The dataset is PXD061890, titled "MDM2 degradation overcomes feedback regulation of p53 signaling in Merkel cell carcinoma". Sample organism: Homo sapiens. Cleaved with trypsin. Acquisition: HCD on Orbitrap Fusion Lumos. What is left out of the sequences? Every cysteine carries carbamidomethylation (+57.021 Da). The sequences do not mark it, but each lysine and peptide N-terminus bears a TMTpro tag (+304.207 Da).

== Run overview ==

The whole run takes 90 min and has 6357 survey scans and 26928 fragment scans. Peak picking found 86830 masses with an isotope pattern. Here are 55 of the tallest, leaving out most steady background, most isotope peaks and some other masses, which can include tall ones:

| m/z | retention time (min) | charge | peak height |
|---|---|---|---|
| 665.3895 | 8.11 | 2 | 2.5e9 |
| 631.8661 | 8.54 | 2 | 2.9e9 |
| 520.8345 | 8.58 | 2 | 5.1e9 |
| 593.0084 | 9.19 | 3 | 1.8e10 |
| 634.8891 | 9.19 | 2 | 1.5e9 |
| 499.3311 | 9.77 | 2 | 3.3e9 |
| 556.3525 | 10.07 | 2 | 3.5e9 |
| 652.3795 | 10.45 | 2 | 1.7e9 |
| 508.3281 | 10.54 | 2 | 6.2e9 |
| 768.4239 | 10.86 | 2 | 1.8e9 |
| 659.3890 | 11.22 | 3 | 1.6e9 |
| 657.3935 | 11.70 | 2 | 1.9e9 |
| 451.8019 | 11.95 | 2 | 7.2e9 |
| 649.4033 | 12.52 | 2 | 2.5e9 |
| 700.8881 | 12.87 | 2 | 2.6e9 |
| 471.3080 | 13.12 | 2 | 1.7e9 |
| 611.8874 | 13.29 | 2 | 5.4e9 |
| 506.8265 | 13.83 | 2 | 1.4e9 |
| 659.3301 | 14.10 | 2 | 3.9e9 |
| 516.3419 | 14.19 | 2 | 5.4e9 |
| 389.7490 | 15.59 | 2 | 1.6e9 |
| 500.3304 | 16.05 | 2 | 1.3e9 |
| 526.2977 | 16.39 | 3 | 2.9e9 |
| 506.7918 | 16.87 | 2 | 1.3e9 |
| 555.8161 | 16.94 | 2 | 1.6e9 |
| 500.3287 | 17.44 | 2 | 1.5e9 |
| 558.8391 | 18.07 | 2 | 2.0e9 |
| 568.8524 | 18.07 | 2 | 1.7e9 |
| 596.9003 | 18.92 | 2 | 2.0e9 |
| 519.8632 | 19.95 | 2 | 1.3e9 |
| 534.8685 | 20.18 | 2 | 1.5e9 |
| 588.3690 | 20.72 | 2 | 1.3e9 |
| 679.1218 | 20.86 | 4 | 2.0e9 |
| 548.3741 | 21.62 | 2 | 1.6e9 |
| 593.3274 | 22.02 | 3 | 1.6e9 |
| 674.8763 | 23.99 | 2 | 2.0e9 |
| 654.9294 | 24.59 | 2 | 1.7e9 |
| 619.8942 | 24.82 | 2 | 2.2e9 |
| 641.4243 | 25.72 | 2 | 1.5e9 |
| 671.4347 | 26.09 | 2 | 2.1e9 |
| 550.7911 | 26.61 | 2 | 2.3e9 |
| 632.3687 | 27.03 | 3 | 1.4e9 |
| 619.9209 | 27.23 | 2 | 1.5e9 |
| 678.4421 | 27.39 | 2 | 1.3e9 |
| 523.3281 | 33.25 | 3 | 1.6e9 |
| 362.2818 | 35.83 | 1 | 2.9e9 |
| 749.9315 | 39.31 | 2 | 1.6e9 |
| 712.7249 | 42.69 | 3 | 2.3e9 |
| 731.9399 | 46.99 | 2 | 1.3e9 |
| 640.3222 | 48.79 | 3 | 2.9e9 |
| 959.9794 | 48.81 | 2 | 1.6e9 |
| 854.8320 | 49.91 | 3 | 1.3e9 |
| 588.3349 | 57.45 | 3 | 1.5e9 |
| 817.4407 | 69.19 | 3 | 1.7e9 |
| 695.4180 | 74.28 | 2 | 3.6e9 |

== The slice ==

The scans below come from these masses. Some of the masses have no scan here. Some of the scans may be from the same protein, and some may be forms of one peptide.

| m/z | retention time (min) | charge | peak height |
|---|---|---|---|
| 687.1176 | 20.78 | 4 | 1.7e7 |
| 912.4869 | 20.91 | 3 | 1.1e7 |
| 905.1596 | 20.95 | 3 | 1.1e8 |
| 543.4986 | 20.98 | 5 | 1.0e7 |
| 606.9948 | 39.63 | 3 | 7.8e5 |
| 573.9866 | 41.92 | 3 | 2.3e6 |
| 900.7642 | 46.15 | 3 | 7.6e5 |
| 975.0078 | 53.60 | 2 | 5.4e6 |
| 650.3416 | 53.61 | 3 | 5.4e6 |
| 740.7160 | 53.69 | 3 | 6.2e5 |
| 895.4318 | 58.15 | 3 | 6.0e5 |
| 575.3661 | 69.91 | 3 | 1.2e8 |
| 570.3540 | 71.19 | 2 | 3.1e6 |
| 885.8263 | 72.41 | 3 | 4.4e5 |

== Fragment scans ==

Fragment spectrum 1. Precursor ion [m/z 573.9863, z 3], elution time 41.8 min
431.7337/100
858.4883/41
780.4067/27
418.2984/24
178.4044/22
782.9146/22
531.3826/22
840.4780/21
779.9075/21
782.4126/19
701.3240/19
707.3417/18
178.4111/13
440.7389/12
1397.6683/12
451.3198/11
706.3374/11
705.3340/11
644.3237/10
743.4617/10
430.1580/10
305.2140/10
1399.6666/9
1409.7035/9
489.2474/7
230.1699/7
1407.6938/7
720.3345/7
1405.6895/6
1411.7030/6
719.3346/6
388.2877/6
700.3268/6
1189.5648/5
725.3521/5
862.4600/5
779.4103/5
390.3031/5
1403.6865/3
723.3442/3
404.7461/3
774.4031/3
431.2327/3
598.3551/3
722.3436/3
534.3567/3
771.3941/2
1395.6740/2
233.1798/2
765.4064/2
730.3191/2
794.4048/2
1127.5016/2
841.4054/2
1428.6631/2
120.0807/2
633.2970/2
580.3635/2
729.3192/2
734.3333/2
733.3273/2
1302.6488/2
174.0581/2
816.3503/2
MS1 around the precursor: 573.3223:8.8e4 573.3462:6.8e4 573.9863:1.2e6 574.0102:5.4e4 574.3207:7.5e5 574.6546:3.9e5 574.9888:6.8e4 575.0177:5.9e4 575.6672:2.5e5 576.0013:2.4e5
Candidate peptides:
- LLPDDPYEK + a sodium ion in place of a proton (+21.982 Da) (site open) - good
Protein: Glutathione S-transferase omega-1 (GSTO1, P78417)
What each peak is: whole tag at 305.2140; a1 at 390.3031; b1 at 418.2984; y4++ at 431.7337; y1 at 451.3198; y5++ at 489.2474; b2 at 531.3826; b4 at 743.4617; y3 at 765.4064; b5-H2O at 840.4780; b5 at 858.4883; y4 at 862.4600; y7 at 1189.5648; y8 at 1302.6488

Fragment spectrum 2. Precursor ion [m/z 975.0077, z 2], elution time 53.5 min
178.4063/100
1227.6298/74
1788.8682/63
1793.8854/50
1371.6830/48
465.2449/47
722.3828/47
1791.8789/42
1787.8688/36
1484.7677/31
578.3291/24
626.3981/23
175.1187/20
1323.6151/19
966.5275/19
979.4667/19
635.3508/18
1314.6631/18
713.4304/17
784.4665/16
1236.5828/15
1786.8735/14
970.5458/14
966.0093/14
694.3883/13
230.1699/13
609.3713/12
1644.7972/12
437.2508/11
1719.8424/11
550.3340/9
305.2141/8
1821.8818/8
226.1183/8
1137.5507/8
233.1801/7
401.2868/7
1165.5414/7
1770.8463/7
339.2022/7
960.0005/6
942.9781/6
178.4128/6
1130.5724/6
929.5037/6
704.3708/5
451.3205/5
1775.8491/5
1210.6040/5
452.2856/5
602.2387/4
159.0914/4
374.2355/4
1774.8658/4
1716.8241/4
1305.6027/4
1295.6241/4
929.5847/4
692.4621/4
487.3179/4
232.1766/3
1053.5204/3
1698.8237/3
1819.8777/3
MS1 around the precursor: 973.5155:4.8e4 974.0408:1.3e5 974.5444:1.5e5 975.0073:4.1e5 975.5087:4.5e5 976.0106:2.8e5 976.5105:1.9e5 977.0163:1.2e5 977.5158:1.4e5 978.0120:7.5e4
Candidate peptides:
- CLGSPCWASPQLLR - firm
Protein: Ribosomal biogenesis protein LAS1L (LAS1L, Q9Y4W2)
What each peak is: imm. W at 159.0914; y1 at 175.1187; int. PQ at 226.1183; whole tag at 305.2141; int. PQL at 339.2022; y3 at 401.2868; a1 at 437.2508; int. PQLL at 452.2856; b1 at 465.2449; a2 at 550.3340; b2 at 578.3291; int. PCWAS at 602.2387; y5-NH3 at 609.3713; y5 at 626.3981; b3 at 635.3508; a4 at 694.3883; b4-H2O at 704.3708; y6 at 713.4304; b4 at 722.3828; y7 at 784.4665; precursor-H2O++ at 966.0093; y8 at 970.5458; b6 at 979.4667; y9 at 1130.5724; a7 at 1137.5507; b7 at 1165.5414; y10-NH3 at 1210.6040; y10 at 1227.6298; b8 at 1236.5828; a9 at 1295.6241; b9-H2O at 1305.6027; y11 at 1314.6631; b9 at 1323.6151; y12 at 1371.6830; y13 at 1484.7677; b12-NH3 at 1644.7972

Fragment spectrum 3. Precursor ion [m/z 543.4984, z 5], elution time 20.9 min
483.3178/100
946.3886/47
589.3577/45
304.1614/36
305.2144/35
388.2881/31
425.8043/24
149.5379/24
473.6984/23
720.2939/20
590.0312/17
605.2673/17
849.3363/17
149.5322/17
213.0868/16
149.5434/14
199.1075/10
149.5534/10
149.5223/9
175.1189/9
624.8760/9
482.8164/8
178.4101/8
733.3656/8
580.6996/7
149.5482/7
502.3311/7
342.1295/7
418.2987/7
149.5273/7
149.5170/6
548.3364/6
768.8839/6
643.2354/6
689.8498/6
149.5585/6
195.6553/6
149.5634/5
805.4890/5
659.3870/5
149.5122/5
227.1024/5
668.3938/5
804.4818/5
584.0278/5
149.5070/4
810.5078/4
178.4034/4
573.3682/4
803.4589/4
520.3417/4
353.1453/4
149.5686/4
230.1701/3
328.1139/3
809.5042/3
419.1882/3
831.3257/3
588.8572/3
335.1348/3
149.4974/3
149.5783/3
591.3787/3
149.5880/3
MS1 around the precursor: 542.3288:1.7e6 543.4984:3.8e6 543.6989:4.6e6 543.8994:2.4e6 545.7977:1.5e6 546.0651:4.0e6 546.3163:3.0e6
Candidate peptides:
- IKDPDASKPEDWDER - firm
Protein: Calreticulin (CALR, P27797)
What each peak is: y1 at 175.1189; int. PE-CO at 199.1075; int. DP at 213.0868; int. PE at 227.1024; y2 at 304.1614; whole tag at 305.2144; int. DPD at 328.1139; int. PED at 342.1295; b1 at 418.2987; y3 at 419.1882; b2++ at 425.8043; y7++ at 473.6984; b3++ at 483.3178; int. SK-H2O at 502.3311; int. SK at 520.3417; int. KD at 548.3364; int. ASK-H2O at 573.3682; b5++ at 589.3577; b8+++ at 590.0312; int. ASK at 591.3787; y4 at 605.2673; b6++ at 624.8760; int. PEDWD at 643.2354; b7-H2O++ at 659.3870; b7++ at 668.3938; y8++ at 689.8498; y5 at 720.2939; y9++ at 733.3656; y10++ at 768.8839; int. PDASK at 803.4589; y6-H2O at 831.3257; y6 at 849.3363; y7 at 946.3886

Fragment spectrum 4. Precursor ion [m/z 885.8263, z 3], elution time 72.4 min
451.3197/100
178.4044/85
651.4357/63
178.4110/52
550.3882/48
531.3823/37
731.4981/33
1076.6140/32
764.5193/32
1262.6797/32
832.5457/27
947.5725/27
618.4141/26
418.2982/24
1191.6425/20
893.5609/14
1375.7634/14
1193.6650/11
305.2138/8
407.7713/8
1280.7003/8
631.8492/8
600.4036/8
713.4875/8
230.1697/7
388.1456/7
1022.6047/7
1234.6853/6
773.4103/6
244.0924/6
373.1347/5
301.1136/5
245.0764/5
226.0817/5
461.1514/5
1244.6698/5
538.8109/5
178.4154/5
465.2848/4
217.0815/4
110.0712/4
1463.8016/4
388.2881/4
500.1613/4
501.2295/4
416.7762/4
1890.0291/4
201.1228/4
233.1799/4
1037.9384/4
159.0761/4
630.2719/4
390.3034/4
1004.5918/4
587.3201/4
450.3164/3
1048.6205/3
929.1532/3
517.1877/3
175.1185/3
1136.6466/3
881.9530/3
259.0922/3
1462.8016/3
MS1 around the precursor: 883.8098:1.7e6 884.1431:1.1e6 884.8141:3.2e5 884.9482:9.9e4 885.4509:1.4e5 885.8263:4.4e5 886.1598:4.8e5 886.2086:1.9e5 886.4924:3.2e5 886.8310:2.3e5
Candidate peptides:
- LISLTDEN[Deamidated]ALSGNEELTVK - firm
Protein: Endoplasmin (HSP90B1, P14625)
What each peak is: int. IS at 201.1228; int. TD at 217.0815; int. NE-H2O at 226.0817; int. NE at 244.0924; int. DE at 245.0764; int. EE at 259.0922; int. GNE at 301.1136; whole tag at 305.2138; int. NEE at 373.1347; int. SGNE at 388.1456; a1 at 390.3034; b1 at 418.2982; y1 at 451.3197; int. TDEN[Deamidated] at 461.1514; b2 at 531.3823; y2 at 550.3882; b3-H2O at 600.4036; b3 at 618.4141; y9-H2O++ at 631.8492; y3 at 651.4357; b4-H2O at 713.4875; b4 at 731.4981; y4 at 764.5193; b5 at 832.5457; y5 at 893.5609; b6 at 947.5725; y6-H2O at 1004.5918; y6 at 1022.6047; a7 at 1048.6205; b7 at 1076.6140; y7 at 1136.6466; b8 at 1191.6425; y8 at 1193.6650; a9 at 1234.6853; b9-H2O at 1244.6698; b9 at 1262.6797; y9 at 1280.7003; b10 at 1375.7634; b11 at 1462.8016; b11 M+1 at 1463.8016

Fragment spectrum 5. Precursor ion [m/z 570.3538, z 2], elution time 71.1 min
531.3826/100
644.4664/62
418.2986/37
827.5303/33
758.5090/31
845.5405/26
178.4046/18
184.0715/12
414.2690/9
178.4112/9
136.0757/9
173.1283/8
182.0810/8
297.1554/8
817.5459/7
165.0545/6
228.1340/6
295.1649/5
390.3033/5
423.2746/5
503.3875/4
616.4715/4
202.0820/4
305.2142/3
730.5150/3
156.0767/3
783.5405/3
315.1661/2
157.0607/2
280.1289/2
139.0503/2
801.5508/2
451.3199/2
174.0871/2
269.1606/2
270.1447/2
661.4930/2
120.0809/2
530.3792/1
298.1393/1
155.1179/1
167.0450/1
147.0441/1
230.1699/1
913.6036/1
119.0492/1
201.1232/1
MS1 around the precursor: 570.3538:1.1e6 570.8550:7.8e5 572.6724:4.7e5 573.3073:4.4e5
Candidate peptides:
- LIINSLY - firm
Protein: Endoplasmin (HSP90B1, P14625) (or a close relative)
What each peak is: imm. Y at 136.0757; int. SL-CO at 173.1283; int. NS-CO at 174.0871; y1 at 182.0810; int. NS-H2O at 184.0715; int. SL at 201.1232; int. NS at 202.0820; int. IN at 228.1340; y2 at 295.1649; int. INS-H2O at 297.1554; whole tag at 305.2142; int. INS at 315.1661; a1 at 390.3033; b1 at 418.2986; a2 at 503.3875; b2 at 531.3826; a3 at 616.4715; b3 at 644.4664; a4 at 730.5150; b4 at 758.5090; a5 at 817.5459; b5-H2O at 827.5303; b5 at 845.5405

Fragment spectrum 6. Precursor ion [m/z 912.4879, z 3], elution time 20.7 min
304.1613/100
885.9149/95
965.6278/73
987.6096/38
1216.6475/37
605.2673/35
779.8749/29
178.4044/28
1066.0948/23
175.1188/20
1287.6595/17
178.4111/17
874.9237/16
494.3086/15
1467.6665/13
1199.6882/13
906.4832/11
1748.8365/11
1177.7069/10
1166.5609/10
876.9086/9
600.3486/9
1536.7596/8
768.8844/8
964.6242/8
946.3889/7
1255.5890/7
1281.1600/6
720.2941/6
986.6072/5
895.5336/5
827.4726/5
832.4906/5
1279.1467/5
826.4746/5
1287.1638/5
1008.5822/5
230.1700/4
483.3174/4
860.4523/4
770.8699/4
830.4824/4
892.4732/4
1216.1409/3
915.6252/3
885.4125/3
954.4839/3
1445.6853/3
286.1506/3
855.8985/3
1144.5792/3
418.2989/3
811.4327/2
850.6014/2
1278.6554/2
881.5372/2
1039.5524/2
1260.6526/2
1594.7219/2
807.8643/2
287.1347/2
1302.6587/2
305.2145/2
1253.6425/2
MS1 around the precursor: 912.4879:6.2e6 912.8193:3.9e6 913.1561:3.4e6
Against scan 3, this peptide measures about 21.99 Da heavier. Recurring here: that scan's b1, b3++, y1, y2, y4, y5, y7 and y10++. Shifted by that mass, divided by the ion's charge: scan 3's b5++ to 600.3486.
Candidate peptides:
- IKDPDASKPEDWDER and a sodium ion in place of a proton (+21.982 Da), position not fixed by the fragments - good
Protein: Calreticulin (CALR, P27797)
What each peak is: y1 at 175.1188; y2-H2O at 286.1506; y2-NH3 at 287.1347; y2 at 304.1613; whole tag at 305.2145; b1 at 418.2989; b3++ at 483.3174; b5++ at 600.3486; y4 at 605.2673; y5 at 720.2941; y10++ at 768.8844; b2 at 850.6014; y12-H2O++ at 876.9086; y12++ at 885.9149; b8++ at 895.5336; precursor-H2O+++ at 906.4832; y7 at 946.3889; b3 at 965.6278; b10++ at 1008.5822; b11++ at 1066.0948; b5 at 1199.6882; b13++ at 1216.6475; b14++ at 1281.1600; y10 at 1536.7596

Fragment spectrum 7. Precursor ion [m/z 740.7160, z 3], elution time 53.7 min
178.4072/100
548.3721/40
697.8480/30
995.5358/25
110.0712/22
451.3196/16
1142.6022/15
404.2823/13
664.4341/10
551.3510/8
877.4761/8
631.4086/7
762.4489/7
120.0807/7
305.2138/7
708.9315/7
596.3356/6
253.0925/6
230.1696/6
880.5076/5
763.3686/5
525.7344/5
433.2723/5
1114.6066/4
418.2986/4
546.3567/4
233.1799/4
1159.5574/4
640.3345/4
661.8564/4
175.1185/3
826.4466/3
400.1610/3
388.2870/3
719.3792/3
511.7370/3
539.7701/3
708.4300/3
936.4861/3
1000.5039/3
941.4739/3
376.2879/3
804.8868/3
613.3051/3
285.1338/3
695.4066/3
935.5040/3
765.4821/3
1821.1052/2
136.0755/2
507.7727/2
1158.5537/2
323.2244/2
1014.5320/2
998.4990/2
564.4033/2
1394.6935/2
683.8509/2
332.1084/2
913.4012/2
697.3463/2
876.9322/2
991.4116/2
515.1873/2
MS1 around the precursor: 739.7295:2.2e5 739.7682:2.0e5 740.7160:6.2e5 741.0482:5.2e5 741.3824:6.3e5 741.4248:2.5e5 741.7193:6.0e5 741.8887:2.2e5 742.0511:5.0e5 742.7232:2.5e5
Candidate peptides:
- VFITDDFHDMM[Oxidation]PK - firm
Protein: Endoplasmin (HSP90B1, P14625)
What each peak is: imm. H at 110.0712; imm. F at 120.0807; int. HD at 253.0925; int. FH at 285.1338; whole tag at 305.2138; int. TDD at 332.1084; a1 at 376.2879; int. DFH at 400.1610; b1 at 404.2823; y1 at 451.3196; y6-CH4SO++ at 507.7727; int. DDFH at 515.1873; y6++ at 539.7701; y2 at 548.3721; b2 at 551.3510; y7++ at 613.3051; y3-CH4SO at 631.4086; b8++ at 640.3345; b3 at 664.4341; y3 at 695.4066; b9++ at 697.8480; precursor-CH4SO+++ at 719.3792; y4-CH4SO at 762.4489; b10++ at 763.3686; b4 at 765.4821; y4 at 826.4466; y5-CH4SO at 877.4761; b5 at 880.5076; y5 at 941.4739; b6 at 995.5358; y6-CH4SO at 1014.5320; a7 at 1114.6066; b7 at 1142.6022; b9 at 1394.6935

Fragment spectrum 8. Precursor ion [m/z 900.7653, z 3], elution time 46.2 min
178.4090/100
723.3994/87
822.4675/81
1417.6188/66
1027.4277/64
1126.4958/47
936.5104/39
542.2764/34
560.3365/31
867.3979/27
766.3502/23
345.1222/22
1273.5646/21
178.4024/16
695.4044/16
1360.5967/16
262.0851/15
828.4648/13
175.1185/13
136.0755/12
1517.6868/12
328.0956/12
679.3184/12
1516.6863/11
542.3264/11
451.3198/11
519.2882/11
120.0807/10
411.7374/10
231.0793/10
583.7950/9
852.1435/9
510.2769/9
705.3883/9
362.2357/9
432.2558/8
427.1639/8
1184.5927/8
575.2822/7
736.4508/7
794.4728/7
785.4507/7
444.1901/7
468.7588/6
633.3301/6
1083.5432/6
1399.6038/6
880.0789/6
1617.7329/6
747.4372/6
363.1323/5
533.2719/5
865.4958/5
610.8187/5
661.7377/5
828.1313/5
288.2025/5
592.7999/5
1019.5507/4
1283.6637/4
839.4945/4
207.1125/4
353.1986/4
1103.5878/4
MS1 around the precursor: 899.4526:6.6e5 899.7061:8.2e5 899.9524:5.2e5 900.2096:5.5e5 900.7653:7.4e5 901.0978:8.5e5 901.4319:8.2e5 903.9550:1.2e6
Candidate peptides:
- GPTYVNM[Oxidation]TVGSFVCTSCSGSLR - firm
Protein: Arf-GAP domain and FG repeat-containing protein 1 (AGFG1, P52594)
What each peak is: imm. F at 120.0807; imm. Y at 136.0755; y1 at 175.1185; int. NM[Oxidation] at 262.0851; y2 at 288.2025; int. NM[Oxidation]T-H2O at 345.1222; b1 at 362.2357; int. NM[Oxidation]T at 363.1323; y4 at 432.2558; y5 at 519.2882; b3-H2O at 542.3264; b3 at 560.3365; int. PTYVN at 575.2822; y6 at 679.3184; a4 at 695.4044; b4-H2O at 705.3883; b4 at 723.3994; y7 at 766.3502; a5 at 794.4728; b5 at 822.4675; y8 at 867.3979; b6 at 936.5104; b7-CH4SO at 1019.5507; y9 at 1027.4277; b7 at 1083.5432; y10 at 1126.4958; b8 at 1184.5927; y11 at 1273.5646; b9 at 1283.6637; y12 at 1360.5967; y13-H2O at 1399.6038; y13 at 1417.6188; y14 at 1516.6863; y14 M+1 at 1517.6868; y15 at 1617.7329

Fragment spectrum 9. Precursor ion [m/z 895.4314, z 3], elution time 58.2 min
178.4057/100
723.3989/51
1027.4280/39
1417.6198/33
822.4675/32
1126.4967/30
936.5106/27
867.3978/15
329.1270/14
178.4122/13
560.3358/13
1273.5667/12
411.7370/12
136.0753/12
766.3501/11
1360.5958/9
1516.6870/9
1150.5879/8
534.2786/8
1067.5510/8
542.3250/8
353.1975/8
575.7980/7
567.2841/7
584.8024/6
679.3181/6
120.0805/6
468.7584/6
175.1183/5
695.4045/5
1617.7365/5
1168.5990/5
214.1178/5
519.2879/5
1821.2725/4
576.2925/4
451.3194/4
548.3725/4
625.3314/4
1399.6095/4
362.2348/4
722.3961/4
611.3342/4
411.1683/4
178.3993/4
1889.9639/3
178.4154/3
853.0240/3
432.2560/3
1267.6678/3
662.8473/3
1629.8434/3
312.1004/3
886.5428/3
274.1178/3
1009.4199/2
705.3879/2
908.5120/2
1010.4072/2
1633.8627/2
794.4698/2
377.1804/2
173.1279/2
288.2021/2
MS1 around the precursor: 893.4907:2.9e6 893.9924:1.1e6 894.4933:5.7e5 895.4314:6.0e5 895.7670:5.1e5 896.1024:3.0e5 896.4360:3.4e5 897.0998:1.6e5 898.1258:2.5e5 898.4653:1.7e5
Relative to scan 8, this peptide measures about 16.00 Da lighter. The peaks in common include scan 8's y8, y9, y10, y11, y12, y13, y14 and y15. Moved by the same mass: scan 8's b7 to 1067.5510, b8 to 1168.5990, b9 to 1267.6678.
Candidate peptides:
- GPTYVNMTVGSFVCTSCSGSLR - firm
Protein: Arf-GAP domain and FG repeat-containing protein 1 (AGFG1, P52594)
What each peak is: imm. F at 120.0805; imm. Y at 136.0753; y1 at 175.1183; int. VN at 214.1178; y2 at 288.2021; b1 at 362.2348; int. YVN at 377.1804; y4 at 432.2560; y5 at 519.2879; b3-H2O at 542.3250; b3 at 560.3358; y6 at 679.3181; a4 at 695.4045; b4-H2O at 705.3879; b4 at 723.3989; y7 at 766.3501; a5 at 794.4698; b5 at 822.4675; y8 at 867.3978; a6 at 908.5120; b6 at 936.5106; y9-H2O at 1009.4199; y9-NH3 at 1010.4072; y9 at 1027.4280; b7 at 1067.5510; y10 at 1126.4967; b8-H2O at 1150.5879; b8 at 1168.5990; b9 at 1267.6678; y11 at 1273.5667; y12 at 1360.5958; y13-H2O at 1399.6095; y13 at 1417.6198; y14 at 1516.6870; y15 at 1617.7365

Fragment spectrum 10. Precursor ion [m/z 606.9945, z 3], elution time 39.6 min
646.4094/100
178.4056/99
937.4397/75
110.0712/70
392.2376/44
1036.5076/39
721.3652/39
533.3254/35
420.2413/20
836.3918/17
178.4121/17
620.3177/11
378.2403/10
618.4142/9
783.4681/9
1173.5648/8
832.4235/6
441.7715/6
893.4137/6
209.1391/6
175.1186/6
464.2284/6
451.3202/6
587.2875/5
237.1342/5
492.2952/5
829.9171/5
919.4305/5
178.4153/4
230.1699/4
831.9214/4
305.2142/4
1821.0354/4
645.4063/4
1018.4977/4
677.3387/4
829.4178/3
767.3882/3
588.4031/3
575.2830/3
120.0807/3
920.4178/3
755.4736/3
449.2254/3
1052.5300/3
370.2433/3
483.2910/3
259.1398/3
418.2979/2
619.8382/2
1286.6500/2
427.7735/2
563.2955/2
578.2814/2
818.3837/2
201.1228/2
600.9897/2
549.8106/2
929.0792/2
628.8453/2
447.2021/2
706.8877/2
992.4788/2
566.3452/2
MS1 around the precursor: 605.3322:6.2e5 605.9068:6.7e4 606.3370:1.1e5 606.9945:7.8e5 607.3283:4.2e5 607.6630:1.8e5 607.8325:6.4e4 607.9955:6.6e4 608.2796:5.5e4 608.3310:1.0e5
Candidate peptides:
- N[Deamidated]LLHVTDTGVGMTR - firm
Protein: Endoplasmin (HSP90B1, P14625)
What each peak is: imm. H at 110.0712; y1 at 175.1186; int. VT at 201.1228; int. HV-CO at 209.1391; int. HV at 237.1342; y2-NH3 at 259.1398; whole tag at 305.2142; b4++ at 392.2376; b1 at 420.2413; b5++ at 441.7715; y4-NH3 at 447.2021; y4 at 464.2284; b6-H2O++ at 483.2910; b6++ at 492.2952; b2 at 533.3254; b7++ at 549.8106; y5 at 563.2955; y11-H2O++ at 578.2814; y11++ at 587.2875; precursor-H2O+++ at 600.9897; a3 at 618.4142; b9-H2O++ at 619.8382; y6 at 620.3177; b9++ at 628.8453; b3 at 646.4094; b11++ at 706.8877; y7 at 721.3652; a4 at 755.4736; b4 at 783.4681; y8-H2O at 818.3837; y8 at 836.3918; y9-H2O at 919.4305; y9-NH3 at 920.4178; y9 at 937.4397; y10-H2O at 1018.4977; y10 at 1036.5076; y11 at 1173.5648; y12 at 1286.6500

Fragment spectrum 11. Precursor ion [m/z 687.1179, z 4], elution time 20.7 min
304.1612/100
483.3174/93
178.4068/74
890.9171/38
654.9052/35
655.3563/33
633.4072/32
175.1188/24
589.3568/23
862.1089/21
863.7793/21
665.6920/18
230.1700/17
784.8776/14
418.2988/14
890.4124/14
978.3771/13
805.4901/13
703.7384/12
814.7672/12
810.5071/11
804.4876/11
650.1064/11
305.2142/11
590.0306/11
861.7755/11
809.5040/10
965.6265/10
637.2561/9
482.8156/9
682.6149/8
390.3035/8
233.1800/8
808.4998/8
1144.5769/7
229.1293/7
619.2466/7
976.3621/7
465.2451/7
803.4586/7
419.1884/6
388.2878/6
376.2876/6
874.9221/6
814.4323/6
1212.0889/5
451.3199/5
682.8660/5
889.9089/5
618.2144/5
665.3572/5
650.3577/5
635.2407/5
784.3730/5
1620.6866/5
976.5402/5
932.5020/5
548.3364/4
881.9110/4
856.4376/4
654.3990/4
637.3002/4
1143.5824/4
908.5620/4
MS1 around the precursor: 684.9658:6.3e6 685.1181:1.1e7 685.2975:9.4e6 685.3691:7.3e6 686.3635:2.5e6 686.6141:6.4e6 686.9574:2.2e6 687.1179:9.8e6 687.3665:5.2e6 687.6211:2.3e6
Against scan 3, the neutral mass is about 31.99 Da heavier. The peaks in common include that scan's b1, b3++, b5++, b8+++, y1, y2 and y3. Shifted by that mass, divided by the ion's charge: that scan's y4 to 637.2561, y7 to 978.3771, y10++ to 784.8776.
Candidate peptides:
- IKDPDASKPEDW[Dioxidation]DER - good
Protein: Calreticulin (CALR, P27797)
What each peak is: y1 at 175.1188; y2 at 304.1612; whole tag at 305.2142; a1 at 390.3035; b1 at 418.2988; y3 at 419.1884; b3++ at 483.3174; int. KD at 548.3364; b5++ at 589.3568; b8+++ at 590.0306; y4-H2O at 619.2466; y4 at 637.2561; precursor-H2O++++ at 682.6149; precursor-NH3++++ at 682.8660; b11+++ at 703.7384; y10++ at 784.8776; int. PDASK at 803.4586; b13+++ at 814.7672; y12-H2O++ at 881.9110; y12++ at 890.9171; b3 at 965.6265; y7 at 978.3771

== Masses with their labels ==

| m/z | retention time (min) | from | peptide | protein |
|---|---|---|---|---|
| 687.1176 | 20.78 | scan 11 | IKDPDASKPEDW[Dioxidation]DER | CALR |
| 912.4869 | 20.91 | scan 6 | IKDPDASKPEDWDER and a sodium ion in place of a proton (+21.982 Da), position not fixed by the fragments | CALR |
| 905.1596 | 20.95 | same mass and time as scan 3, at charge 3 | IKDPDASKPEDWDER | CALR |
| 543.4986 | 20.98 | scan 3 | IKDPDASKPEDWDER | CALR |
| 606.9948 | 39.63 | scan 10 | N[Deamidated]LLHVTDTGVGMTR | HSP90B1 |
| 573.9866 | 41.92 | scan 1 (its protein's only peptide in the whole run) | LLPDDPYEK plus a sodium ion in place of a proton (+21.982 Da), site not determined | GSTO1 (rests on one peptide) |
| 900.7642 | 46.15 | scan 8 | GPTYVNM[Oxidation]TVGSFVCTSCSGSLR | AGFG1 |
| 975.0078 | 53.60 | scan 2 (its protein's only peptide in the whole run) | CLGSPCWASPQLLR | LAS1L (rests on one peptide) |
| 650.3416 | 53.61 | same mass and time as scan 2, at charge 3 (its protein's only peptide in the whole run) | CLGSPCWASPQLLR | LAS1L (rests on one peptide) |
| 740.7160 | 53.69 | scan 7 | VFITDDFHDMM[Oxidation]PK | HSP90B1 |
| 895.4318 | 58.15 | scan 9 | GPTYVNMTVGSFVCTSCSGSLR | AGFG1 |
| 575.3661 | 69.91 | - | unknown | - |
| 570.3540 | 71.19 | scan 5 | LIINSLY | HSP90B1 (or a close relative) |
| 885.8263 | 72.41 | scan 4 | LISLTDEN[Deamidated]ALSGNEELTVK | HSP90B1 |

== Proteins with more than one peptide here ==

- Scans 4, 5, 7 and 10: 4 peptides of Endoplasmin (HSP90B1, P14625). These scans cover residues 88-94, 117-135, 143-156 and 416-428 of its 803 residues. 1 of the peptides could also come from a close relative.